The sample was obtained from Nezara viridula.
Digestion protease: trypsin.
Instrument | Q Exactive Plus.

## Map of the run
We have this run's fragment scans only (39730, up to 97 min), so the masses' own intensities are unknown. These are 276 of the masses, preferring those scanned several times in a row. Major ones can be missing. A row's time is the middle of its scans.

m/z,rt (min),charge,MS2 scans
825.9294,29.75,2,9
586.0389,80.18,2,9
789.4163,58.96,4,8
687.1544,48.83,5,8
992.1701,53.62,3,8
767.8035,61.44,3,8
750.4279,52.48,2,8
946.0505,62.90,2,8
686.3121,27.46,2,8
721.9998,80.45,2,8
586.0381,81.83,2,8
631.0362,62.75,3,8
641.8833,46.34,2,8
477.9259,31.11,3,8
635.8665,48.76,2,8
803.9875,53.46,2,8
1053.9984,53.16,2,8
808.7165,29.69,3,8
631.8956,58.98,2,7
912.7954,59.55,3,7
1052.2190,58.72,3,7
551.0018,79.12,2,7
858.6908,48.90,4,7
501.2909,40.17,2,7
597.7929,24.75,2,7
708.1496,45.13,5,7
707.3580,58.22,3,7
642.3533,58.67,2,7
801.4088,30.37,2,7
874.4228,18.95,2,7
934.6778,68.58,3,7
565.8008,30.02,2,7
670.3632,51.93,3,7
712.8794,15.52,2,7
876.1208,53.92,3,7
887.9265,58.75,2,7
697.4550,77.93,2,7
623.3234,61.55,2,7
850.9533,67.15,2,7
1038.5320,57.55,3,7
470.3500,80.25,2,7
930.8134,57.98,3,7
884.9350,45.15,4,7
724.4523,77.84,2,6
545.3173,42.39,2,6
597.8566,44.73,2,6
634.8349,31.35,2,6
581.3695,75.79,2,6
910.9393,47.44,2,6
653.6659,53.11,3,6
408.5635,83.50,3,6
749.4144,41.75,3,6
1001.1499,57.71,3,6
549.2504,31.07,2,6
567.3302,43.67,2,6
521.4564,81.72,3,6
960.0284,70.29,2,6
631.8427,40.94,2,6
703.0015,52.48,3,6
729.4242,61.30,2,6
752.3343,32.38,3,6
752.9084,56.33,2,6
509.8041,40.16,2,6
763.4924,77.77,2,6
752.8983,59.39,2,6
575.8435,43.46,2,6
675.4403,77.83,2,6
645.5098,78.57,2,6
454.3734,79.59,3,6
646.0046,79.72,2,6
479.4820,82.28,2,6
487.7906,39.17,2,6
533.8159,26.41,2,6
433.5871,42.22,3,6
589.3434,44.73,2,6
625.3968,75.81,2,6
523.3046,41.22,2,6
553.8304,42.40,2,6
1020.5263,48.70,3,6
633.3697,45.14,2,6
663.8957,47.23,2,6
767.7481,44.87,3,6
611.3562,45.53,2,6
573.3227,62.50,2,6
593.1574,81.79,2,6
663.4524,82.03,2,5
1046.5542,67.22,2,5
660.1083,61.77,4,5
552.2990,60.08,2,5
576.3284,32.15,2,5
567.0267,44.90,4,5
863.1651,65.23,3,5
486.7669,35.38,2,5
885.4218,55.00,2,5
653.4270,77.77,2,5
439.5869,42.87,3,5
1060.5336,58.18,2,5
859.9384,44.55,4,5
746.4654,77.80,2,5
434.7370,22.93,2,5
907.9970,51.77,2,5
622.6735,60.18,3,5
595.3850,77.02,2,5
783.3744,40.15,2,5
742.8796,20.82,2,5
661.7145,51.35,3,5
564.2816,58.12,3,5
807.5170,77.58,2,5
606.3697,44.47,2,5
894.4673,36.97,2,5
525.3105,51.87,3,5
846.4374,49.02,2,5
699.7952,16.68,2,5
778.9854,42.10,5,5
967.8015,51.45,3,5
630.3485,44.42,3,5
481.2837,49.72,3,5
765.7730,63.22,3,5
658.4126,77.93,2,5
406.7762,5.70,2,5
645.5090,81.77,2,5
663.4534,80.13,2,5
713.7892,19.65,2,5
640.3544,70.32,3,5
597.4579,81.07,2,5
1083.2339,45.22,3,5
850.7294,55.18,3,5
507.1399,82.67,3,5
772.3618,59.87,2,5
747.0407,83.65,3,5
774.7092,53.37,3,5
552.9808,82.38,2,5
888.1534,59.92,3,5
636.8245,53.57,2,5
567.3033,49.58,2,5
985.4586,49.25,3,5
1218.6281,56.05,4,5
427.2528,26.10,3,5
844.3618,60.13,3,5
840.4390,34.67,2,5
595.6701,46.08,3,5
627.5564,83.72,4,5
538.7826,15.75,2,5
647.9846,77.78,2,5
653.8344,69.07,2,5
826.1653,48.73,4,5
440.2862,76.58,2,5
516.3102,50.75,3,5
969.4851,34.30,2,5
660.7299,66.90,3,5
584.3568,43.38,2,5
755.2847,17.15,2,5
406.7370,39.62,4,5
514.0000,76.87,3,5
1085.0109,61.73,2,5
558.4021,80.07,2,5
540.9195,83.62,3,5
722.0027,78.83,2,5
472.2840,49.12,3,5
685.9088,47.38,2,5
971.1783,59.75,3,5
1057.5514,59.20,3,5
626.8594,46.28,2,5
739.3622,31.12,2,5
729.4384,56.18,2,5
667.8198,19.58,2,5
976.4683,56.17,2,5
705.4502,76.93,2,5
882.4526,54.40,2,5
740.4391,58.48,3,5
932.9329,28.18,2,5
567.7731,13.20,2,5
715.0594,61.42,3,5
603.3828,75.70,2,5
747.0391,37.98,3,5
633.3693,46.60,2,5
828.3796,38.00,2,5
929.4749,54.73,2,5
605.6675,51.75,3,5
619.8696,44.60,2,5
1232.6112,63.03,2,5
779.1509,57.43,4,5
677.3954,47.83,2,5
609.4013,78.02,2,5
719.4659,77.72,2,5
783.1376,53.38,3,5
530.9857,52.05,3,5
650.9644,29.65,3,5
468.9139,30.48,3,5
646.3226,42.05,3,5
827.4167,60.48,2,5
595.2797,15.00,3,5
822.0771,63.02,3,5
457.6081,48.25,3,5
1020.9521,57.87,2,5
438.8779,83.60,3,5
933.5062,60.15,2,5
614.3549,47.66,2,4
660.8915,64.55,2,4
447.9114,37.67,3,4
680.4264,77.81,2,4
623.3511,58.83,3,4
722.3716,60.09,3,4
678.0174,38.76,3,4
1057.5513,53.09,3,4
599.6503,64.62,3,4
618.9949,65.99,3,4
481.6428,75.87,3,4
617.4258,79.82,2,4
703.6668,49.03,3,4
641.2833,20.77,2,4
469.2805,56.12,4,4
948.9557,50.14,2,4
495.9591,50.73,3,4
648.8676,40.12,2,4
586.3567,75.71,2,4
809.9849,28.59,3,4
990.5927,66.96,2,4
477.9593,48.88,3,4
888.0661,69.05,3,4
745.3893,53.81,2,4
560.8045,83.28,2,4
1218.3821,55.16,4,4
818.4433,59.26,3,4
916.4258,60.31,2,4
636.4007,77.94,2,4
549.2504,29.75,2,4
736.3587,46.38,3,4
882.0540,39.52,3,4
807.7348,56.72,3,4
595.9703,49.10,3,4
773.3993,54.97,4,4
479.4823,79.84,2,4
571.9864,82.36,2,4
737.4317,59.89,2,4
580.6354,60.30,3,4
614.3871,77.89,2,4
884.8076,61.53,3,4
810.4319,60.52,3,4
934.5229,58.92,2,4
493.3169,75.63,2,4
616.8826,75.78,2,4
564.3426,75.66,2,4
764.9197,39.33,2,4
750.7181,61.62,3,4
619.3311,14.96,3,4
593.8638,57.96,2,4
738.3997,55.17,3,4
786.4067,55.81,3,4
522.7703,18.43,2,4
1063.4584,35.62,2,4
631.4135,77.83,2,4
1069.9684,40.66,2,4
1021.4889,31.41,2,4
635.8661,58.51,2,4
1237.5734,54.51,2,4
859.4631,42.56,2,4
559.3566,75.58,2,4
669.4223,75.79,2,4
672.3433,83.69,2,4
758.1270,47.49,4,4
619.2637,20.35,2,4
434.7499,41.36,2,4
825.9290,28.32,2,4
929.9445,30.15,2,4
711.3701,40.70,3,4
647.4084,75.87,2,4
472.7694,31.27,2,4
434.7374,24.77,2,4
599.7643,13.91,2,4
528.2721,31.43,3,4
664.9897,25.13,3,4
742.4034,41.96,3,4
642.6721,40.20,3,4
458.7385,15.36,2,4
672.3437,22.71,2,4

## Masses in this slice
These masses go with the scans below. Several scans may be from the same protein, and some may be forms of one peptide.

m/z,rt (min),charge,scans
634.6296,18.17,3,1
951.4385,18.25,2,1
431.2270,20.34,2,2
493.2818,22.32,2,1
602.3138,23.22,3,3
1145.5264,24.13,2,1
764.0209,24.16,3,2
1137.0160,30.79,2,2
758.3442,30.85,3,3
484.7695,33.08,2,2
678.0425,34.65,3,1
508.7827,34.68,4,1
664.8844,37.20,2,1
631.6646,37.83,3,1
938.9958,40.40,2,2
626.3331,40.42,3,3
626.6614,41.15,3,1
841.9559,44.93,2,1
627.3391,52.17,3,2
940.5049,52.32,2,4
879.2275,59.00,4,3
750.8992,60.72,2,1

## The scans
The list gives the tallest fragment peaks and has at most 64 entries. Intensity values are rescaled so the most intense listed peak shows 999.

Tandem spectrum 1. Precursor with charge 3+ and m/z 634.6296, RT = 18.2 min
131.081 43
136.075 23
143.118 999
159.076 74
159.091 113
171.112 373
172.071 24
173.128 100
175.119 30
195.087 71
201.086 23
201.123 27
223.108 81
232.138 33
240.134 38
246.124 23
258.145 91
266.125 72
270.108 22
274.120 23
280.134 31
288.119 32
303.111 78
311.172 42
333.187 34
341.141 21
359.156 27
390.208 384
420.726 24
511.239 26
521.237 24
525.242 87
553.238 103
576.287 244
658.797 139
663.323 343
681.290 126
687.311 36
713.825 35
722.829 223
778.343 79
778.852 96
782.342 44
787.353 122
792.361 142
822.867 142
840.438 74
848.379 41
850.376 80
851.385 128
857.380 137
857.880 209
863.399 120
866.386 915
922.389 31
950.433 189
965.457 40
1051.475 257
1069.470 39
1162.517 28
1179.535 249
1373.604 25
Assignments:
y1+ +R 175.12
y2+ +G 232.14
y3+ +T 333.19
y4+ +G 390.21
y5+ +W 576.29
y6+ +S 663.32
y7+ +E 792.36
y8+ +A 863.40
y9+ +S 950.43
y10+ +T 1051.48
y11+ +Q 1179.54
y12++ +H 658.80
y13+ +G 1373.60
y13++ 687.31
y14++ +A 722.83
y15++ +E 787.35
y16++ +A 822.87
y17++ +S 866.39
b2+ +AV 171.11
b3+ +S 258.15
y5-NH3++ 280.13
y11-NH3+ 1162.52
y14-H2O++ 713.83
y15-H2O++ 778.34
y17-H2O++ 857.38
y17-NH3++ 857.88
b3-H2O+ 240.13
b4-H2O+ 311.17
b11-H2O++ 511.24
a2+ 143.12
internal SA-CO 131.08
internal SA 159.08
internal GH 195.09
internal AE 201.09
internal SW-CO 246.12
internal HQ 266.13
internal SAE-H2O 270.11
internal SW 274.12
internal SAE 288.12
internal SAEA 359.16
imm(W) 159.09
Candidate sequences:
#1 AVSAEAGHQTSAESWGTGR: very high

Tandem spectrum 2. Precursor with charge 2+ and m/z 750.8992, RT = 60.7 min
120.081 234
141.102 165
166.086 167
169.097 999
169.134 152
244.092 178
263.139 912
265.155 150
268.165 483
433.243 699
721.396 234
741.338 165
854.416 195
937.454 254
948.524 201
Assignments:
y1+ +F 166.09
y2+ +V 265.16
y4+ +PA 433.24
b2+ +NE 244.09
b7+ 741.34
b8+ +L 854.42
b9-H2O+ 937.45
internal PAV 268.17
imm(F) 120.08
Candidate sequences:
#1 NEPTGELLTLPAVF: high

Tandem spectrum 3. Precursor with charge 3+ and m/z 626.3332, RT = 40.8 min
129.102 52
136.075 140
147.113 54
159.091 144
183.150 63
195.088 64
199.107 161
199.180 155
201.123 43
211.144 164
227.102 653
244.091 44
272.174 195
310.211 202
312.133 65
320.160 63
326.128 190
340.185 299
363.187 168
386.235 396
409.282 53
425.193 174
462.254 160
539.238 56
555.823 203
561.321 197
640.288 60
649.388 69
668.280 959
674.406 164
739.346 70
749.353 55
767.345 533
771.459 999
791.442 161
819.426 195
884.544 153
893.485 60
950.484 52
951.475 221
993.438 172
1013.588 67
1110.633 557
Assignments:
y1+ +K 147.11
y3+ +TD 363.19
y4+ +V 462.25
y5+ +V 561.32
y6+ +L 674.41
y7+ +P 771.46
y7++ 386.24
y8+ +I 884.54
y9+ +E 1013.59
y10+ +P 1110.63
y10++ 555.82
b2+ +GH 195.09
b3+ +M 326.13
b4+ +V 425.19
b5+ +N 539.24
b6+ +E 668.28
b7+ +V 767.35
b9+ +PE 993.44
y1-H2O+ 129.10
a6+ 640.29
internal IP-CO 183.15
internal PE-CO 199.11
internal VT 201.12
internal IP 211.14
internal PE 227.10
internal NE 244.09
internal PLV 310.21
internal PEI 340.19
internal PLVV 409.28
internal PEIPLV 649.39
Candidate sequences:
#1 GHMVNEVPEIPLVVTDK: very high

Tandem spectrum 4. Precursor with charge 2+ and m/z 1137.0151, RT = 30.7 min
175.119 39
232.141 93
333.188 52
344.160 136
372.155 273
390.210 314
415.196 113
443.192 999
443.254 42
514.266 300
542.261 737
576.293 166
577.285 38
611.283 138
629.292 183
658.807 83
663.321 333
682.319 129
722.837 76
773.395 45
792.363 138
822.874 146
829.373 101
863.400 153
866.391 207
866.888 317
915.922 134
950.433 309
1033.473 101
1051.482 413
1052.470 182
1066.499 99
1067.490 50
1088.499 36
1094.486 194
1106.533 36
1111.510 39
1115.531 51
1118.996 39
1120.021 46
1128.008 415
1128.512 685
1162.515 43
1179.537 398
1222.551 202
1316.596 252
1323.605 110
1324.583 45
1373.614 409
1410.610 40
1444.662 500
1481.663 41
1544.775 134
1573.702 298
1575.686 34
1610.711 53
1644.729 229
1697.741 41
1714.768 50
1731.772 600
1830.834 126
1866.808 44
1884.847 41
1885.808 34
Compared with scan 1, this peptide measures about 371.15 Da heavier. The peaks in common include scan 1's y9+, y10+, y11+, y12++, y13+, y14++, y16++ and y17++. Moved by the same mass: that scan's b2+ to 542.26 (b5+ here), b3+ to 629.29 (b6+ here).
Assignments:
y1+ +R 175.12
y2+ +G 232.14
y3+ +T 333.19
y4+ +G 390.21
y5+ +W 576.29
y6+ +S 663.32
y7+ +E 792.36
y8+ +A 863.40
y9+ +S 950.43
y10+ +T 1051.48
y11+ +Q 1179.54
y12+ +H 1316.60
y12++ 658.81
y13+ +G 1373.61
y14+ +A 1444.66
y14++ 722.84
y15+ +E 1573.70
y16+ +A 1644.73
y16++ 822.87
y17+ +S 1731.77
y17++ 866.39
y18+ +V 1830.83
y18++ 915.92
b3+ +(-17.03)-QPY 372.16
b4+ +A 443.19
b5+ +V 542.26
b6+ +S 629.29
b8+ +AE 829.37
b11+ +AGH 1094.49
b12+ +Q 1222.55
b13+ +T 1323.61
b15+ +SA 1481.66
b16+ +E 1610.71
b17+ +S 1697.74
y10-H2O+ 1033.47
y11-NH3+ 1162.52
y19-NH3+ 1884.85
b6-H2O+ 611.28
b7-H2O+ 682.32
b18-NH3+ 1866.81
a3+ 344.16
a4+ 415.20
a5+ 514.27
a11+ 1066.50
p-H2O++ 1128.01
p-NH3++ 1128.51
y17++ 13C 866.89
Candidate sequences:
#1 (-17.03)-QPYAVSAEAGHQTSAESWGTGR: very high

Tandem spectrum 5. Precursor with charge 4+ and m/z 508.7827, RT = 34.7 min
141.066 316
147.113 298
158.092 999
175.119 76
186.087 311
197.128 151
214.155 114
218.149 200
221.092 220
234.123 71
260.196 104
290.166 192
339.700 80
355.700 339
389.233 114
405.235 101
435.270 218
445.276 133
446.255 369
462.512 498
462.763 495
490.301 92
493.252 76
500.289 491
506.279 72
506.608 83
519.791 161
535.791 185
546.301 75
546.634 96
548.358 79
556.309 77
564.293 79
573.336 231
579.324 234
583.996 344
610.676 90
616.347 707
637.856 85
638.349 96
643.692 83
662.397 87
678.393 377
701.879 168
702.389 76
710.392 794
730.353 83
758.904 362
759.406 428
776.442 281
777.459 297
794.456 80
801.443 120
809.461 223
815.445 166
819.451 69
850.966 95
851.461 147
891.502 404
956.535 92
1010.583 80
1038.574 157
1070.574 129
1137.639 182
Assignments:
y1+ +K 147.11
y2+ +A 218.15
y4+ +NI 445.28
y5+ +Q 573.34
y6+ +H 710.39
y6++ 355.70
y7+ +V 809.46
y7++ 405.24
y8+ +F 956.54
y9+ +N 1070.57
y9++ 535.79
y14+++ 546.30
y15+++ +I 584.00
y16+++ +P 616.35
y16++++ 462.51
b2+ +NA 186.09
y5-NH3+ 556.31
a2+ 158.09
internal HQNI 493.25
internal PIRPD 579.32
internal PIRPDV 678.39
y16++++ 13C 462.76
y14+++ 13C 546.63
Candidate sequences:
#1 NAPIRPDVVNFVHQNIAK: very high

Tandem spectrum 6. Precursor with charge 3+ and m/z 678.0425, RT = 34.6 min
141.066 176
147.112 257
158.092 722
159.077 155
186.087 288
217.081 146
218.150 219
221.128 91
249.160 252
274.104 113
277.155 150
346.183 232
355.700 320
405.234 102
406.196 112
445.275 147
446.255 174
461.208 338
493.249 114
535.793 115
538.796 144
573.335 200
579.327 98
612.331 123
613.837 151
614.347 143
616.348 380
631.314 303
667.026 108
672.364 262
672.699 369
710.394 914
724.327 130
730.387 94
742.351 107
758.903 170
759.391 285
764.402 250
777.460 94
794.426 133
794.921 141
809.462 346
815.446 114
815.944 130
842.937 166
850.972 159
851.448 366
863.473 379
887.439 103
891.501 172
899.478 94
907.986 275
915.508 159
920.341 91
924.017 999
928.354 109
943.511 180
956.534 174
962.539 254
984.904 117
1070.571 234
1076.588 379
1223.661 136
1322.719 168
The same neutral mass as scan 5, in a different charge state and at about the same time. The peaks in common include scan 5's y6+, y6++, y7+, y7++, y8+, y9+, y9++ and y16+++.
Assignments:
y1+ +K 147.11
y2+ +A 218.15
y4+ +NI 445.28
y5+ +Q 573.34
y6+ +H 710.39
y6++ 355.70
y7+ +V 809.46
y7++ 405.23
y8+ +F 956.53
y9+ +N 1070.57
y9++ 535.79
y16++ 924.02
y16+++ 616.35
b2+ +NA 186.09
b7+ 764.40
b8+ +V 863.47
b9+ +V 962.54
b10+ +N 1076.59
b10++ 538.80
b11+ +F 1223.66
b11++ 612.33
b12+ +V 1322.72
b13++ +H 730.39
b14++ +Q 794.43
b15++ +N 851.45
b16++ +I 907.99
b17++ +A 943.51
y16-NH3++ 915.51
b15-NH3++ 842.94
b16-NH3++ 899.48
a2+ 158.09
p-NH3+++ 672.36
internal HQNI 493.25
internal PIRPD 579.33
p-NH3+++ 13C 672.70
Candidate sequences:
#1 NAPIRPDVVNFVHQNIAK: very high

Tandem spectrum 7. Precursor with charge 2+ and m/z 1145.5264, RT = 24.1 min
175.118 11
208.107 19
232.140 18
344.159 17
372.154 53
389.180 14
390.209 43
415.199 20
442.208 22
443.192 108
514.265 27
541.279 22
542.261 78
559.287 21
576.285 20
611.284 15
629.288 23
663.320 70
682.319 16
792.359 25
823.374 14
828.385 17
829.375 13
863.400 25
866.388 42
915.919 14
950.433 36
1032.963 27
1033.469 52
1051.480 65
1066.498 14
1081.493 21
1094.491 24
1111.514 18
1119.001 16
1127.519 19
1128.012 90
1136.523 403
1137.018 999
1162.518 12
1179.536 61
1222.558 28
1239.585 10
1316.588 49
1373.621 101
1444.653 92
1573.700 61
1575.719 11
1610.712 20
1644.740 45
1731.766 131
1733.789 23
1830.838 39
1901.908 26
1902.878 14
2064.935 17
Against scan 4, the neutral mass is about 17.02 Da heavier. The peaks in common include that scan's y13+, y14+, y15+, y16+, y17+, y17++, y18+ and y18++. Shifted by that mass: that scan's b3+ to 389.18, b5+ to 559.29, b11+ to 1111.51, b12+ to 1239.59.
Assignments:
y1+ +R 175.12
y2+ +G 232.14
y4+ +GT 390.21
y5+ +W 576.29
y6+ +S 663.32
y7+ +E 792.36
y8+ +A 863.40
y9+ +S 950.43
y10+ +T 1051.48
y11+ +Q 1179.54
y12+ +H 1316.59
y13+ +G 1373.62
y14+ +A 1444.65
y15+ +E 1573.70
y16+ +A 1644.74
y17+ +S 1731.77
y17++ 866.39
y18+ +V 1830.84
y18++ 915.92
y20+ +YA 2064.94
y20++ 1032.96
y21++ +P 1081.49
b3+ +QPY 389.18
b5+ +AV 559.29
b11+ 1111.51
b12+ +Q 1239.59
y10-H2O+ 1033.47
y11-NH3+ 1162.52
b2-H2O+ 208.11
b3-NH3+ 372.15
b4-H2O+ 442.21
b4-NH3+ 443.19
b5-H2O+ 541.28
b5-NH3+ 542.26
b6-NH3+ 629.29
b8-H2O+ 828.39
b8-NH3+ 829.38
b11-NH3+ 1094.49
b12-NH3+ 1222.56
b12-H2O++ 611.28
b16-NH3+ 1610.71
p-H2O++ 1136.52
p-NH3++ 1137.02
Candidate sequences:
#1 QPYAVSAEAGHQTSAESWGTGR: very high

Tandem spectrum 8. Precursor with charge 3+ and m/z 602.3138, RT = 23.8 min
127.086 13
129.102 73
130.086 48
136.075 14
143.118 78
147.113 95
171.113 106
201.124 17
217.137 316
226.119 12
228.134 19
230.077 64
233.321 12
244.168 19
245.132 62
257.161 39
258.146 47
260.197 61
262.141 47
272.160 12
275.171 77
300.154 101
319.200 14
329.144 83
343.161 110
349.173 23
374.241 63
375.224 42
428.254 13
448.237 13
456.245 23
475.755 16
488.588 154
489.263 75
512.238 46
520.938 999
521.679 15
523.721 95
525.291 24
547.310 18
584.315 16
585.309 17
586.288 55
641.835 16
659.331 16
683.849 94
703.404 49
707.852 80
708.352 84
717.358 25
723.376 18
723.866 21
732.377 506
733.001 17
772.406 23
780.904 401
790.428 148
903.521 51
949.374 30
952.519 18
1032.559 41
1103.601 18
Assignments:
y1+ +K 147.11
y2+ +D 262.14
y3+ +S 349.17
y4+ +Y 512.24
y12++ 683.85
y13++ +P 732.38
y13+++ 488.59
y14++ +P 780.90
y14+++ 520.94
b2+ +MI 245.13
b14++ 772.41
y1-H2O+ 129.10
y1-NH3+ 130.09
y13-H2O++ 723.38
y13-NH3++ 723.87
a2+ 217.14
internal QVTV 428.25
imm(Y) 136.08
Candidate sequences:
#1 MIPPSSRPQVTVYSDK: high

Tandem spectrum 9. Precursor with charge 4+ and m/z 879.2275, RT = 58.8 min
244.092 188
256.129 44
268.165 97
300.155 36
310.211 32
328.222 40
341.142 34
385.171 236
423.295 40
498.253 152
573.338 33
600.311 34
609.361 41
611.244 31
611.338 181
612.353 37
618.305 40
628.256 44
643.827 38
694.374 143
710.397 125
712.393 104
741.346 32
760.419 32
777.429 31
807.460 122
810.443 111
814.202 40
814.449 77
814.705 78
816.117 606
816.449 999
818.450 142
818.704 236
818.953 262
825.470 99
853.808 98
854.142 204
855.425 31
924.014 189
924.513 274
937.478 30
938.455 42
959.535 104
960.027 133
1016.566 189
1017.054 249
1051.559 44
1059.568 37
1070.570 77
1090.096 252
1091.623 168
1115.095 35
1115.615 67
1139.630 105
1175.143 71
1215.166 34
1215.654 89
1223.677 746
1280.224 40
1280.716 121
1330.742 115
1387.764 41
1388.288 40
Relative to scan 6, this peptide measures about 1481.78 Da heavier. Shared peaks include that scan's y5+, y6+, y9+ and y16++.
Assignments:
y5+ 573.34
y6+ +H 710.40
y9+ +NFV 1070.57
y14++ 818.95
y16++ +PI 924.01
y17++ +A 959.54
y18++ +N 1016.57
y19++ +F 1090.10
y20++ +V 1139.63
y21++ +A 1175.14
y22++ +P 1223.68
y22+++ 816.12
y23++ +L 1280.22
y23+++ 853.81
y24++ +T 1330.74
b2+ +NE 244.09
b3+ +P 341.14
b6+ +TGE 628.26
b7+ +L 741.35
y14-NH3++ 810.44
y22-NH3++ 1215.17
b9-H2O+ 937.48
b9-NH3+ 938.46
b21-NH3++ 1115.10
internal PTG 256.13
internal PAV 268.17
internal GEL 300.16
internal LLT-H2O 310.21
internal LLT 328.22
internal EPTG 385.17
internal PAVFNA 600.31
internal PTGELL 611.34
y22+++ 13C 816.45
y23+++ 13C 854.14
y16++ 13C 924.51
Candidate sequences:
#1 NEPTGELLTLPAVFNAPIRPDVVNFVHQNIAK: very high

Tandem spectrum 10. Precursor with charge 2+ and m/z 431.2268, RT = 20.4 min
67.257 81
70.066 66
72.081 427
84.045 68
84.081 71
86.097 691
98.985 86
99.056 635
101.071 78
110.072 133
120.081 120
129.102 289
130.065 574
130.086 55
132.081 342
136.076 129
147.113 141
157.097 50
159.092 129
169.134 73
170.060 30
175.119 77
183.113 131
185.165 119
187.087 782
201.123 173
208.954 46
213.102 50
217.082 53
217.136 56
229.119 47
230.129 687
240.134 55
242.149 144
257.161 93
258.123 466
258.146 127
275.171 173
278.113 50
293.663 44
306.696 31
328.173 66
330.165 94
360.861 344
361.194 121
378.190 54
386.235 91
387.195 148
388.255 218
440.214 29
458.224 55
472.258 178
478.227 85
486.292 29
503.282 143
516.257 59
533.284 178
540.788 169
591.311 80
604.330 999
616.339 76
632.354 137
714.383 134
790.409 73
Assignments:
y1+ +K 147.11
y2+ +Q 275.17
y3+ +I 388.26
y4+ +D 503.28
y5+ +T 604.33
y6+ +W 790.41
b2+ +AW 258.12
y1-H2O+ 129.10
y1-NH3+ 130.09
y2-H2O+ 257.16
y2-NH3+ 258.15
y5-H2O++ 293.66
y6-NH3++ 387.20
a2+ 230.13
internal TDI 330.17
internal TDIQ 458.22
imm(Q-NH3) 84.05
imm(K-NH3) 84.08
imm(L/I) 86.10
imm(Q) 101.07
imm(W) 159.09
Candidate sequences:
#1 AWTDIQK: very high

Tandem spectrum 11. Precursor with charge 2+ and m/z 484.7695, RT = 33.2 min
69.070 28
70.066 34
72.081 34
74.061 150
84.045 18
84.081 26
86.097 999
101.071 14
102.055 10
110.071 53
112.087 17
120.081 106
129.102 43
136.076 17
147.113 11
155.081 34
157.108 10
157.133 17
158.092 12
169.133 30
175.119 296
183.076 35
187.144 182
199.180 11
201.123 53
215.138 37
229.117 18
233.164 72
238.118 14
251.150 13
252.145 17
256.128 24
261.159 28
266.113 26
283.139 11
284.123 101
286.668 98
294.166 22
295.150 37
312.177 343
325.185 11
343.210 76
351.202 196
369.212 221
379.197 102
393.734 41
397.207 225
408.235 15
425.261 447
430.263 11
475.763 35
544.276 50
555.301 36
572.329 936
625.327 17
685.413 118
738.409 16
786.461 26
Assignments:
y1+ +R 175.12
y2+ +H 312.18
y3+ +L 425.26
y4+ +F 572.33
y4++ 286.67
y5+ +I 685.41
y5++ 343.21
y6+ +T 786.46
y6++ 393.73
b2+ +(-17.03)-QA 183.08
b3+ +T 284.12
b4+ +I 397.21
b5+ +F 544.28
y1-H2O+ 157.11
y1-NH3+ 158.09
y2-H2O+ 294.17
y2-NH3+ 295.15
y3-NH3+ 408.24
y4-NH3+ 555.30
b3-H2O+ 266.11
b4-H2O+ 379.20
a1+ 84.05
a2+ 155.08
a3+ 256.13
a4+ 369.21
p-H2O++ 475.76
internal TI-CO 187.14
internal TI 215.14
internal IF-CO 233.16
internal LH 251.15
internal IF 261.16
imm(T) 74.06
imm(L/I) 86.10
imm(Q) 101.07
imm(H) 110.07
imm(R-NH3) 112.09
imm(F) 120.08
Candidate sequences:
#1 (-17.03)-QATIFLHR: very high

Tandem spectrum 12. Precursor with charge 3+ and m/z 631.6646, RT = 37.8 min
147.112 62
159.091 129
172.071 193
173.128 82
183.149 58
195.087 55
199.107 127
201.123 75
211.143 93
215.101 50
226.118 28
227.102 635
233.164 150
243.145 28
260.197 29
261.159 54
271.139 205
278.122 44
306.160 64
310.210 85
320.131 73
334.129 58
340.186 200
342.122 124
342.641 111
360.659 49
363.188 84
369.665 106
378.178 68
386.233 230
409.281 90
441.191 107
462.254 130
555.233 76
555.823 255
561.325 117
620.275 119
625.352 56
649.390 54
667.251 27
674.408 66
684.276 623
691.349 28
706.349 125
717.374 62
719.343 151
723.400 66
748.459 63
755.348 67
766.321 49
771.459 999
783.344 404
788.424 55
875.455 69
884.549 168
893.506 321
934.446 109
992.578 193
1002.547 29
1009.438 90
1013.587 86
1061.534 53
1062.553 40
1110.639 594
Relative to scan 3, the neutral mass is about 15.99 Da heavier. The peaks in common include that scan's y5+, y6+, y7+, y7++, y8+, y9+, y10+ and y10++. Shifted by that mass: that scan's b3+ to 342.12, b4+ to 441.19, b5+ to 555.23, b6+ to 684.28, b7+ to 783.34.
Assignments:
y1+ +K 147.11
y3+ +TD 363.19
y4+ +V 462.25
y5+ +V 561.33
y6+ +L 674.41
y7+ +P 771.46
y7++ 386.23
y8+ +I 884.55
y9+ +E 1013.59
y10+ +P 1110.64
y10++ 555.82
b2+ +GH 195.09
b3+ +M(+15.99) 342.12
b4+ +V 441.19
b5+ +N 555.23
b5++ 278.12
b6+ +E 684.28
b6++ 342.64
b7+ +V 783.34
b9+ +PE 1009.44
b6-CH4SO+ 620.28
b6-NH3+ 667.25
b6-NH3++ 334.13
b7-CH4SO+ 719.34
b7-NH3+ 766.32
a7+ 755.35
internal VT-CO 173.13
internal IP-CO 183.15
internal PE-CO 199.11
internal VT 201.12
internal IP 211.14
internal PE 227.10
internal PLV 310.21
internal PEI 340.19
internal PLVV 409.28
internal PLVVTD 625.35
internal PEIPLV 649.39
Candidate sequences:
#1 GHM(+15.99)VNEVPEIPLVVTDK: very high
Looks chimeric with: GNVVGIQTSFLK, charge 2, m/z 631.86; its peaks: b2+ 172.07, y2+ 260.20, b3+ 271.14, y6+ 723.40, y8+ 893.51, y9+ 992.58

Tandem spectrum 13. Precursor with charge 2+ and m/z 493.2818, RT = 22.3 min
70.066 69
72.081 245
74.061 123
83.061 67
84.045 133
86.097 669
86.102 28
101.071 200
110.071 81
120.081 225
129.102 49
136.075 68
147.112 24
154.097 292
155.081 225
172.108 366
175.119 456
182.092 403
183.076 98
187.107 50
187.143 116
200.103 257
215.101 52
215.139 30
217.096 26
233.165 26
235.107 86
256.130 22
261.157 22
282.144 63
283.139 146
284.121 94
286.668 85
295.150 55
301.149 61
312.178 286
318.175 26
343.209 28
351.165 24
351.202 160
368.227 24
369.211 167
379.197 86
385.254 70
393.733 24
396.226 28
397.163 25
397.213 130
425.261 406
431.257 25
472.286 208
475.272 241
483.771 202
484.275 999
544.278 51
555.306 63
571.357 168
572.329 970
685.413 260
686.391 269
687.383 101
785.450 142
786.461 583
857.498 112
Relative to scan 11, the neutral mass is about 17.02 Da heavier. Shared peaks include scan 11's y2+, y3+, y4+, y4++, y5+, y5++, y6+ and y6++. Shifted by that mass: that scan's b2+ to 200.10, b3+ to 301.15.
Assignments:
y1+ +R 175.12
y2+ +H 312.18
y3+ +L 425.26
y4+ +F 572.33
y4++ 286.67
y5+ +I 685.41
y5++ 343.21
y6+ +T 786.46
y6++ 393.73
y7+ +A 857.50
b2+ +QA 200.10
b3+ +T 301.15
y2-NH3+ 295.15
y4-NH3+ 555.31
b2-H2O+ 182.09
b2-NH3+ 183.08
b3-H2O+ 283.14
b3-NH3+ 284.12
b4-H2O+ 396.23
b5-NH3+ 544.28
a1+ 101.07
a2+ 172.11
p-H2O++ 484.28
internal TI-CO 187.14
internal TI 215.14
internal IF-CO 233.17
internal IF 261.16
imm(T) 74.06
imm(Q-NH3) 84.05
imm(L/I) 86.10
imm(H) 110.07
imm(F) 120.08
Candidate sequences:
#1 QATIFLHR: very high

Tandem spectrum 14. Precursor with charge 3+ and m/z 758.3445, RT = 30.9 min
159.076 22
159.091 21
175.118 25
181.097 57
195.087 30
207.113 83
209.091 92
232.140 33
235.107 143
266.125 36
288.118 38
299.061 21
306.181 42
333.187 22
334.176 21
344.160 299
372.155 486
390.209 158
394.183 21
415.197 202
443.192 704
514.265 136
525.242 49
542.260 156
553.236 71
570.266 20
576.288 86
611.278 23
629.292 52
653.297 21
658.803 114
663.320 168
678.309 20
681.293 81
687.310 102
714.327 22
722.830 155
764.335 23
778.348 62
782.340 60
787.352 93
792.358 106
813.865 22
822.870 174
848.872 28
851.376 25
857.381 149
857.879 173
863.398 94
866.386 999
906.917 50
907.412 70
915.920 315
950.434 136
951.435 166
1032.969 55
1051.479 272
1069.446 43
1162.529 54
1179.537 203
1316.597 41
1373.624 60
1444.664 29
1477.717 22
The same neutral mass as scan 4, in a different charge state and at about the same time. Recurring here: scan 4's y12+, y12++, y13+, y14+, y14++, y16++, y17++ and y18++.
Assignments:
y1+ +R 175.12
y2+ +G 232.14
y3+ +T 333.19
y4+ +G 390.21
y5+ +W 576.29
y6+ +S 663.32
y7+ +E 792.36
y8+ +A 863.40
y9+ +S 950.43
y10+ +T 1051.48
y11+ +Q 1179.54
y12+ +H 1316.60
y12++ 658.80
y13+ +G 1373.62
y13++ 687.31
y14+ +A 1444.66
y14++ 722.83
y15++ +E 787.35
y16++ +A 822.87
y17++ +S 866.39
y18++ +V 915.92
y19++ +A 951.44
y20++ +Y 1032.97
b2+ +(-17.03)-QP 209.09
b3+ +Y 372.16
b4+ +A 443.19
b5+ +V 542.26
b6+ +S 629.29
y13-H2O++ 678.31
y15-H2O++ 778.35
y16-H2O++ 813.87
y17-H2O++ 857.38
y17-NH3++ 857.88
y18-H2O++ 906.92
y18-NH3++ 907.41
b6-H2O+ 611.28
b13-H2O++ 653.30
a2+ 181.10
a3+ 344.16
a4+ 415.20
a5+ 514.27
internal SA 159.08
internal GH 195.09
internal YA-CO 207.11
internal YA 235.11
internal HQ 266.13
internal SAE 288.12
internal YAV 334.18
internal AGHQ 394.18
imm(W) 159.09
Candidate sequences:
#1 (-17.03)-QPYAVSAEAGHQTSAESWGTGR: very high

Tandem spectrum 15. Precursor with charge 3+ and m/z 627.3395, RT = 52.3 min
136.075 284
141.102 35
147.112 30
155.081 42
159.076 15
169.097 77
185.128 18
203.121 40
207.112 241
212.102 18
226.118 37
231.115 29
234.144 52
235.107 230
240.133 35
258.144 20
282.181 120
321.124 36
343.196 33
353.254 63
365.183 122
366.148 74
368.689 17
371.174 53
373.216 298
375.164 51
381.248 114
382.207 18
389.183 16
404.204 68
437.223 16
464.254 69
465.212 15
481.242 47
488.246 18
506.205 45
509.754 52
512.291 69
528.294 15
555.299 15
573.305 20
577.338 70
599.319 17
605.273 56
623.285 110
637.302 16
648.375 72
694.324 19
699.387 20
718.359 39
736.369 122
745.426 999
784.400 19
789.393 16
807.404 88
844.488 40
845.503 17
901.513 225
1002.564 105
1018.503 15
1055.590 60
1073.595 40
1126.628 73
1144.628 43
Assignments:
y1+ +K 147.11
y2+ +S 234.14
y3+ +M 365.18
y4+ +V 464.25
y5+ +L 577.34
y6+ +A 648.38
y7+ +P 745.43
y7++ 373.22
y8+ +V 844.49
y9+ +G 901.51
y10+ +T 1002.56
y11+ +A 1073.60
y12+ +A 1144.63
b2+ +YA 235.11
b3+ +M 366.15
b4+ +V 465.21
b6+ +SA 623.29
b7+ +I 736.37
b8+ +A 807.40
y11-H2O+ 1055.59
y11-H2O++ 528.29
y12-H2O+ 1126.63
y15-H2O++ 699.39
b6-H2O+ 605.27
b7-H2O+ 718.36
b8-H2O+ 789.39
b11-H2O+ 1018.50
a2+ 207.11
a4+ 437.22
internal PA-CO 141.10
internal SA 159.08
internal PA 169.10
internal AI 185.13
internal MV-CO 203.12
internal MV 231.12
internal VSA-H2O 240.13
internal VSA 258.14
internal PAL 282.18
internal SAIA 343.20
internal VPAL 381.25
internal AMVS 389.18
internal PALVM 512.29
internal PALVMS 599.32
imm(Y) 136.08
Candidate sequences:
#1 YAMVSAIAATGVPALVMSK: very high

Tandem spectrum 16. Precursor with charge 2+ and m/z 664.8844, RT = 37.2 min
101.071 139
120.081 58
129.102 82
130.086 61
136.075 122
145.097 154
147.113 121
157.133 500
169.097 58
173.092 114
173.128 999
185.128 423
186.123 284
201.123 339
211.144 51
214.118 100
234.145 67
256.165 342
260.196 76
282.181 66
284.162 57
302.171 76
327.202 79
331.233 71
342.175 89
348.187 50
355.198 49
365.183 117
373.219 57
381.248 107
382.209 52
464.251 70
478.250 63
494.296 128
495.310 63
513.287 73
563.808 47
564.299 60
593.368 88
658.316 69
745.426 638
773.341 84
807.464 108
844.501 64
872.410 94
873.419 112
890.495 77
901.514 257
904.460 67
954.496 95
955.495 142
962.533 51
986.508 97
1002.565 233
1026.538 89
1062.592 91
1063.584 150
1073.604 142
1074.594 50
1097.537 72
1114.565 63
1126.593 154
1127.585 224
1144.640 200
Relative to scan 15, this peptide measures about 551.24 Da lighter. Recurring here: that scan's y4+, y7+, y7++, y8+, y9+, y10+, y11+ and y12+. Moved by the same mass: scan 15's b7+ to 185.13 (b2+ here), b8+ to 256.17 (b3+ here).
Assignments:
y1+ +K 147.11
y2+ +S 234.15
y3+ +M 365.18
y4+ +V 464.25
y7+ +PAL 745.43
y7++ 373.22
y8+ +V 844.50
y9+ +G 901.51
y10+ +T 1002.57
y11+ +A 1073.60
y12+ +A 1144.64
b2+ +AI 185.13
b3+ +A 256.17
b4+ +A 327.20
y1-H2O+ 129.10
y1-NH3+ 130.09
a2+ 157.13
internal PAL 282.18
internal TGVP 355.20
internal VPAL 381.25
Candidate sequences:
#1 AIAATGVPALVMSK: very high

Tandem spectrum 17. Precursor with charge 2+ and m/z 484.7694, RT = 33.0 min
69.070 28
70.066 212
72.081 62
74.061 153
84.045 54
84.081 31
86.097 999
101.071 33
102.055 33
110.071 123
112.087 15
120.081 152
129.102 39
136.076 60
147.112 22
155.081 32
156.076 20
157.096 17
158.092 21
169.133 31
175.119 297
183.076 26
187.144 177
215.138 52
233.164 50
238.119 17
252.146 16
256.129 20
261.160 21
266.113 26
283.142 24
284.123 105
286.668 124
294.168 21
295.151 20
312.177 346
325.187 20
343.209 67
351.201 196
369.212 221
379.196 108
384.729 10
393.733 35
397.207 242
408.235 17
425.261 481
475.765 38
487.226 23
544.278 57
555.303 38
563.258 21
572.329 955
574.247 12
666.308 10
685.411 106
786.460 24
The same precursor as scan 11 and at about the same time. Recurring here: scan 11's y2+, y3+, y4+, y4++, y5+, y5++, y6+ and y6++.
Assignments:
y1+ +R 175.12
y2+ +H 312.18
y3+ +L 425.26
y4+ +F 572.33
y4++ 286.67
y5+ +I 685.41
y5++ 343.21
y6+ +T 786.46
y6++ 393.73
b2+ +(-17.03)-QA 183.08
b3+ +T 284.12
b4+ +I 397.21
b5+ +F 544.28
y1-NH3+ 158.09
y2-H2O+ 294.17
y2-NH3+ 295.15
y3-NH3+ 408.24
y4-NH3+ 555.30
y6-H2O++ 384.73
b3-H2O+ 266.11
b4-H2O+ 379.20
a1+ 84.05
a2+ 155.08
a3+ 256.13
a4+ 369.21
p-H2O++ 475.77
internal TI-CO 187.14
internal TI 215.14
internal IF-CO 233.16
internal IF 261.16
imm(T) 74.06
imm(L/I) 86.10
imm(Q) 101.07
imm(H) 110.07
imm(R-NH3) 112.09
imm(F) 120.08
Candidate sequences:
#1 (-17.03)-QATIFLHR: very high

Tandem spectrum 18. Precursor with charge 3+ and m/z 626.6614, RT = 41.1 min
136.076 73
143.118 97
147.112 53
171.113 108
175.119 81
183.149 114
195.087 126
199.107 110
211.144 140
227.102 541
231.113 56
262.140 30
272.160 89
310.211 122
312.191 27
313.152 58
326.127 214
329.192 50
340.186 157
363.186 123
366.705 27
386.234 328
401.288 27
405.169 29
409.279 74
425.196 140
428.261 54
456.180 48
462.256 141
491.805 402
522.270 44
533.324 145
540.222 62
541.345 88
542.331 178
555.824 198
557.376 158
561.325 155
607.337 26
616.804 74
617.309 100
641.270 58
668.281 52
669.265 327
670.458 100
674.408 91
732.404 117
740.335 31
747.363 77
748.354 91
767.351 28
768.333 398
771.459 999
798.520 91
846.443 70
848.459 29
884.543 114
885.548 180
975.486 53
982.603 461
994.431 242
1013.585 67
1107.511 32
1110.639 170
Against scan 3, this peptide measures about 0.98 Da heavier. Shared peaks include that scan's y5+, y6+, y7+, y7++, y8+, y9+, y10+ and y10++. Moved by the same mass: that scan's b5+ to 540.22, b6+ to 669.27, b7+ to 768.33, b9+ to 994.43.
Assignments:
y1+ +K 147.11
y2+ +D 262.14
y3+ +T 363.19
y4+ +V 462.26
y5+ +V 561.33
y6+ +L 674.41
y7+ +P 771.46
y7++ 386.23
y8+ +I 884.54
y9+ +E 1013.59
y10+ +P 1110.64
y10++ 555.82
b2+ +GH 195.09
b3+ +M 326.13
b4+ +V 425.20
b5+ +N(+0.98) 540.22
b6+ +E 669.27
b7+ +V 768.33
b9+ +PE 994.43
b10+ +I 1107.51
y5-H2O++ 272.16
y6-NH3++ 329.19
a6+ 641.27
a7+ 740.34
internal IP-CO 183.15
internal PE-CO 199.11
internal IP 211.14
internal PE 227.10
internal MV 231.11
internal PLV 310.21
internal PEI 340.19
internal PLVV 409.28
Candidate sequences:
#1 GHMVN(+0.98)EVPEIPLVVTDK: very high

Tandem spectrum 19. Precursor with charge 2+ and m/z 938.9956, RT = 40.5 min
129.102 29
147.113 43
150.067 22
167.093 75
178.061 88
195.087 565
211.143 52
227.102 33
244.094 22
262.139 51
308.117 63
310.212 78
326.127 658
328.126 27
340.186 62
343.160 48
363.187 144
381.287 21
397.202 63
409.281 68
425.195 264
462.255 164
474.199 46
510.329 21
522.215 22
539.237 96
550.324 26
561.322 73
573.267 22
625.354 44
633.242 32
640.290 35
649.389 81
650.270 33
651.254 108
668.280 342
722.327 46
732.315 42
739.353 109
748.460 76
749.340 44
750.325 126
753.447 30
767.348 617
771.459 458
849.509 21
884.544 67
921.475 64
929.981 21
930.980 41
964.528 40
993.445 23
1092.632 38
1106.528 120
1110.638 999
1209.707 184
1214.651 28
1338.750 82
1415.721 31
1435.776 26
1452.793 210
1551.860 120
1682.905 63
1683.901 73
The same neutral mass as scan 3, at another charge and at about the same time. Recurring here: scan 3's b9+, y1+, y3+, y4+, y5+, y7+, y8+ and y10+.
Assignments:
y1+ +K 147.11
y2+ +D 262.14
y3+ +T 363.19
y4+ +V 462.26
y5+ +V 561.32
y7+ +PL 771.46
y8+ +I 884.54
y10+ +PE 1110.64
y11+ +V 1209.71
y12+ +E 1338.75
y13+ +N 1452.79
y14+ +V 1551.86
y15+ +M 1682.91
b2+ +GH 195.09
b3+ +M 326.13
b4+ +V 425.20
b5+ +N 539.24
b6+ +E 668.28
b7+ +V 767.35
b9+ +PE 993.45
b10+ +I 1106.53
b13+ +PLV 1415.72
y1-H2O+ 129.10
y7-H2O+ 753.45
y10-H2O+ 1092.63
y13-NH3+ 1435.78
b3-H2O+ 308.12
b5-NH3+ 522.22
b6-H2O+ 650.27
b6-NH3+ 651.25
b7-H2O+ 749.34
b7-NH3+ 750.33
a2+ 167.09
a4+ 397.20
a6+ 640.29
a7+ 739.35
p-H2O++ 929.98
internal IP 211.14
internal PE 227.10
internal NE 244.09
internal PLV 310.21
internal PEI 340.19
internal VNE 343.16
internal PLVV 409.28
internal MVNE 474.20
internal PLVVT 510.33
internal PEIPL 550.32
internal PLVVTD 625.35
internal PEIPLV 649.39
y15+ 13C 1683.90
Candidate sequences:
#1 GHMVNEVPEIPLVVTDK: very high

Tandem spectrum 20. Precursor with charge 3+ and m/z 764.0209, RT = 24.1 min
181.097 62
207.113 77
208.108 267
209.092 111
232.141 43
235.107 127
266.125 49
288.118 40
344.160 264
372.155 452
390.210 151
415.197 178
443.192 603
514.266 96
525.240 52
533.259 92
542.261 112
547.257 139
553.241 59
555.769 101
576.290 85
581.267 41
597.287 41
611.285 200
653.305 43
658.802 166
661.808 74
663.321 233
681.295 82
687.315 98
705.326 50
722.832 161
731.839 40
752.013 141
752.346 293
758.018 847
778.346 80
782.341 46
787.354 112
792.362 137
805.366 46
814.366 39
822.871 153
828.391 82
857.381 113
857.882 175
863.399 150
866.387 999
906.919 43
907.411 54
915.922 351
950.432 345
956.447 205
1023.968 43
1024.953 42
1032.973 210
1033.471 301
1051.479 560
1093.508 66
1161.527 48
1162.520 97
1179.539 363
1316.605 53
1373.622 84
The same neutral mass as scan 7, at another charge and at about the same time. Recurring here: scan 7's y9+, y10+, y11+, y12+, y13+, y17++, y18++ and y20++.
Assignments:
y2+ +GR 232.14
y4+ +GT 390.21
y5+ +W 576.29
y6+ +S 663.32
y7+ +E 792.36
y8+ +A 863.40
y9+ +S 950.43
y10+ +T 1051.48
y11+ +Q 1179.54
y12+ +H 1316.61
y12++ 658.80
y13+ +G 1373.62
y13++ 687.32
y14++ +A 722.83
y15++ +E 787.35
y16++ +A 822.87
y17++ +S 866.39
y18++ +V 915.92
y20++ +YA 1032.97
b16++ 814.37
b17++ +S 857.88
y10-H2O+ 1033.47
y11-H2O+ 1161.53
y11-NH3+ 1162.52
y11-H2O++ 581.27
y15-H2O++ 778.35
y17-H2O++ 857.38
y18-H2O++ 906.92
y18-NH3++ 907.41
y20-H2O++ 1023.97
b2-H2O+ 208.11
b2-NH3+ 209.09
b3-NH3+ 372.16
b4-NH3+ 443.19
b5-NH3+ 542.26
b8-H2O+ 828.39
b10-H2O+ 956.45
b11-H2O+ 1093.51
b11-H2O++ 547.26
b12-H2O++ 611.29
b13-H2O++ 661.81
b14-H2O++ 705.33
b16-H2O++ 805.37
p-H2O+++ 758.02
internal YA-CO 207.11
internal YA 235.11
internal HQ 266.13
internal SAE 288.12
Candidate sequences:
#1 QPYAVSAEAGHQTSAESWGTGR: very high

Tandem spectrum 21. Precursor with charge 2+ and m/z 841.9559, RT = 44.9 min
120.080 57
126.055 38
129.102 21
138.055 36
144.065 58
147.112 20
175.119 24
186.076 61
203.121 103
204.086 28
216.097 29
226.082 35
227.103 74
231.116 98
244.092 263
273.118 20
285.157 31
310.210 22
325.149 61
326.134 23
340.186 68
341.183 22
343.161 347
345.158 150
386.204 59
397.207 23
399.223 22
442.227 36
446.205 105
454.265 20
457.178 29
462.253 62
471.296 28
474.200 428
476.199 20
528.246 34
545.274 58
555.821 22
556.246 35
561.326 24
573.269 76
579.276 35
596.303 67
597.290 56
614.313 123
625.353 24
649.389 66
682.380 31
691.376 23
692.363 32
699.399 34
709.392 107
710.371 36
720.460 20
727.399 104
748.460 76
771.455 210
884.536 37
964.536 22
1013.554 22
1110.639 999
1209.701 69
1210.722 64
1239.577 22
Relative to scan 19, the neutral mass is about 194.08 Da lighter. Recurring here: that scan's y1+, y4+, y5+, y7+, y8+, y10+ and y11+. Shifted by that mass: that scan's b4+ to 231.12 (b2+ here), b5+ to 345.16 (b3+ here), b6+ to 474.20 (b4+ here), b7+ to 573.27 (b5+ here).
Assignments:
y1+ +K 147.11
y4+ +VTD 462.25
y5+ +V 561.33
y7+ +PL 771.46
y8+ +I 884.54
y10+ +PE 1110.64
y10++ 555.82
y11+ +V 1209.70
b2+ +MV 231.12
b3+ +N 345.16
b4+ +E 474.20
b5+ +V 573.27
y1-H2O+ 129.10
b4-NH3+ 457.18
b5-NH3+ 556.25
a2+ 203.12
a4+ 446.21
a5+ 545.27
internal NE-CO 216.10
internal NE-H2O 226.08
internal PE 227.10
internal NE 244.09
internal PLV 310.21
internal VNE-H2O 325.15
internal PEI 340.19
internal VNE 343.16
internal VNEV 442.23
internal PLVVTD 625.35
internal PEIPLV 649.39
Candidate sequences:
#1 MVNEVPEIPLVVTDK: very high

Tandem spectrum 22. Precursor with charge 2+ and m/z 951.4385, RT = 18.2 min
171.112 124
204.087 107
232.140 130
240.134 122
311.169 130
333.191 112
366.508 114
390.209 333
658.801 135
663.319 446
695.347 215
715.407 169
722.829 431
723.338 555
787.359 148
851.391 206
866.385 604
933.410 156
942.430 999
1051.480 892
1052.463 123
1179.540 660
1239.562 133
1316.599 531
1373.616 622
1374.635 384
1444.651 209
The same neutral mass as scan 1, in a different charge state and at about the same time. Shared peaks include scan 1's y6+, y10+, y11+, y12++, y13+, y14++, y15++ and y17++.
Assignments:
y2+ +GR 232.14
y3+ +T 333.19
y4+ +G 390.21
y6+ +SW 663.32
y10+ 1051.48
y11+ +Q 1179.54
y12+ +H 1316.60
y12++ 658.80
y13+ +G 1373.62
y14+ +A 1444.65
y14++ 722.83
y15++ +E 787.36
y17++ +SA 866.39
b2+ +AV 171.11
b8+ 723.34
b9+ +Q 851.39
b13+ 1239.56
y9-NH3+ 933.41
b3-H2O+ 240.13
b4-H2O+ 311.17
a8+ 695.35
p-H2O++ 942.43
Candidate sequences:
#1 AVSAEAGHQTSAESWGTGR: very high

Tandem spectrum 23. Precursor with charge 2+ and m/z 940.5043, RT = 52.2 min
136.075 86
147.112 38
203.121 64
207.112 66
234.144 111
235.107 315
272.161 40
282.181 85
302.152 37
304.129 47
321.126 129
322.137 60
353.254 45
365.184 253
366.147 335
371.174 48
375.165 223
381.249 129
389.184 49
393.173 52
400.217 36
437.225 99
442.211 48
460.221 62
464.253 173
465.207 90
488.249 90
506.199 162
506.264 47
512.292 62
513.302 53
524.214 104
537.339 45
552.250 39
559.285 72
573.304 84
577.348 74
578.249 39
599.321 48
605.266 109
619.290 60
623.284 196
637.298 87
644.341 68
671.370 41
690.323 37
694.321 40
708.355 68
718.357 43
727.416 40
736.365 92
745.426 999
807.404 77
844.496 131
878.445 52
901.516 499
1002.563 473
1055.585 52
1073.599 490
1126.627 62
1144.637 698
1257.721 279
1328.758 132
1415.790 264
The same neutral mass as scan 15, in a different charge state and at about the same time. The peaks in common include that scan's y3+, y4+, y7+, y8+, y9+, y10+, y11+ and y12+.
Assignments:
y1+ +K 147.11
y2+ +S 234.14
y3+ +M 365.18
y4+ +V 464.25
y7+ +PAL 745.43
y8+ +V 844.50
y9+ +G 901.52
y10+ +T 1002.56
y11+ +A 1073.60
y12+ +A 1144.64
y13+ +I 1257.72
y14+ +A 1328.76
y15+ +S 1415.79
b2+ +YA 235.11
b3+ +M 366.15
b5+ +VS 552.25
b6+ +A 623.28
b7+ +I 736.37
b8+ +A 807.40
b9+ +A 878.45
y7-H2O+ 727.42
y11-H2O+ 1055.59
y12-H2O+ 1126.63
b7-H2O+ 718.36
a2+ 207.11
internal SAI 272.16
internal PAL 282.18
internal AMV 302.15
internal VPAL 381.25
internal AMVS 389.18
internal PALVM 512.29
internal PALVMS 599.32
imm(Y) 136.08
Candidate sequences:
#1 YAMVSAIAATGVPALVMSK: very high

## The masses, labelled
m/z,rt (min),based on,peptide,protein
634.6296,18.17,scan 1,AVSAEAGHQTSAESWGTGR,Large ribosomal subunit protein uL4 C-terminal domain-containing protein (A0A9P0E3P1)
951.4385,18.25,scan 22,AVSAEAGHQTSAESWGTGR,Large ribosomal subunit protein uL4 C-terminal domain-containing protein (A0A9P0E3P1)
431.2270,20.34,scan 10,AWTDIQK,Large ribosomal subunit protein uL4 C-terminal domain-containing protein (A0A9P0E3P1)
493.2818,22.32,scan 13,QATIFLHR,Large ribosomal subunit protein uL4 C-terminal domain-containing protein (A0A9P0E3P1)
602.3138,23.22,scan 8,MIPPSSRPQVTVYSDK,Large ribosomal subunit protein uL4 C-terminal domain-containing protein (A0A9P0E3P1)
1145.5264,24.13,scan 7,QPYAVSAEAGHQTSAESWGTGR,Large ribosomal subunit protein uL4 C-terminal domain-containing protein (A0A9P0E3P1)
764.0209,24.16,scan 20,QPYAVSAEAGHQTSAESWGTGR,Large ribosomal subunit protein uL4 C-terminal domain-containing protein (A0A9P0E3P1)
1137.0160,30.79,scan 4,(-17.03)-QPYAVSAEAGHQTSAESWGTGR,Large ribosomal subunit protein uL4 C-terminal domain-containing protein (A0A9P0E3P1)
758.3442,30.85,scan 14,(-17.03)-QPYAVSAEAGHQTSAESWGTGR,Large ribosomal subunit protein uL4 C-terminal domain-containing protein (A0A9P0E3P1)
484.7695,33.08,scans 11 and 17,(-17.03)-QATIFLHR,Large ribosomal subunit protein uL4 C-terminal domain-containing protein (A0A9P0E3P1)
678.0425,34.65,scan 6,NAPIRPDVVNFVHQNIAK,Large ribosomal subunit protein uL4 C-terminal domain-containing protein (A0A9P0E3P1)
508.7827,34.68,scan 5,NAPIRPDVVNFVHQNIAK,Large ribosomal subunit protein uL4 C-terminal domain-containing protein (A0A9P0E3P1)
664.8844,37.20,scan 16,AIAATGVPALVMSK,Large ribosomal subunit protein uL4 C-terminal domain-containing protein (A0A9P0E3P1)
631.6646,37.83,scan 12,GHM(+15.99)VNEVPEIPLVVTDK,Large ribosomal subunit protein uL4 C-terminal domain-containing protein (A0A9P0E3P1)
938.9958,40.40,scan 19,GHMVNEVPEIPLVVTDK,Large ribosomal subunit protein uL4 C-terminal domain-containing protein (A0A9P0E3P1)
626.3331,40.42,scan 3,GHMVNEVPEIPLVVTDK,Large ribosomal subunit protein uL4 C-terminal domain-containing protein (A0A9P0E3P1)
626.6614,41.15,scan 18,GHMVN(+0.98)EVPEIPLVVTDK,Large ribosomal subunit protein uL4 C-terminal domain-containing protein (A0A9P0E3P1)
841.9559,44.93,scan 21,MVNEVPEIPLVVTDK,Large ribosomal subunit protein uL4 C-terminal domain-containing protein (A0A9P0E3P1)
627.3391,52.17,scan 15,YAMVSAIAATGVPALVMSK,Large ribosomal subunit protein uL4 C-terminal domain-containing protein (A0A9P0E3P1)
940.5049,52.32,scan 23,YAMVSAIAATGVPALVMSK,Large ribosomal subunit protein uL4 C-terminal domain-containing protein (A0A9P0E3P1)
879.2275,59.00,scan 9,NEPTGELLTLPAVFNAPIRPDVVNFVHQNIAK,Large ribosomal subunit protein uL4 C-terminal domain-containing protein (A0A9P0E3P1)
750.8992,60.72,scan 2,NEPTGELLTLPAVF,Large ribosomal subunit protein uL4 C-terminal domain-containing protein (A0A9P0E3P1)

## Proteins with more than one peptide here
- Scans 1, 2, 3, 4, 5, 6, 7, 8, 9, 10, 11, 12, 13, 14, 15, 16, 17, 18, 19, 20, 21, 22 and 23: 12 peptides of Large ribosomal subunit protein uL4 C-terminal domain-containing protein (NEZAVI_LOCUS934, A0A9P0E3P1). These scans cover residues 1-48, 52-73, 124-159, 168-175 and 178-184 of its 427 residues.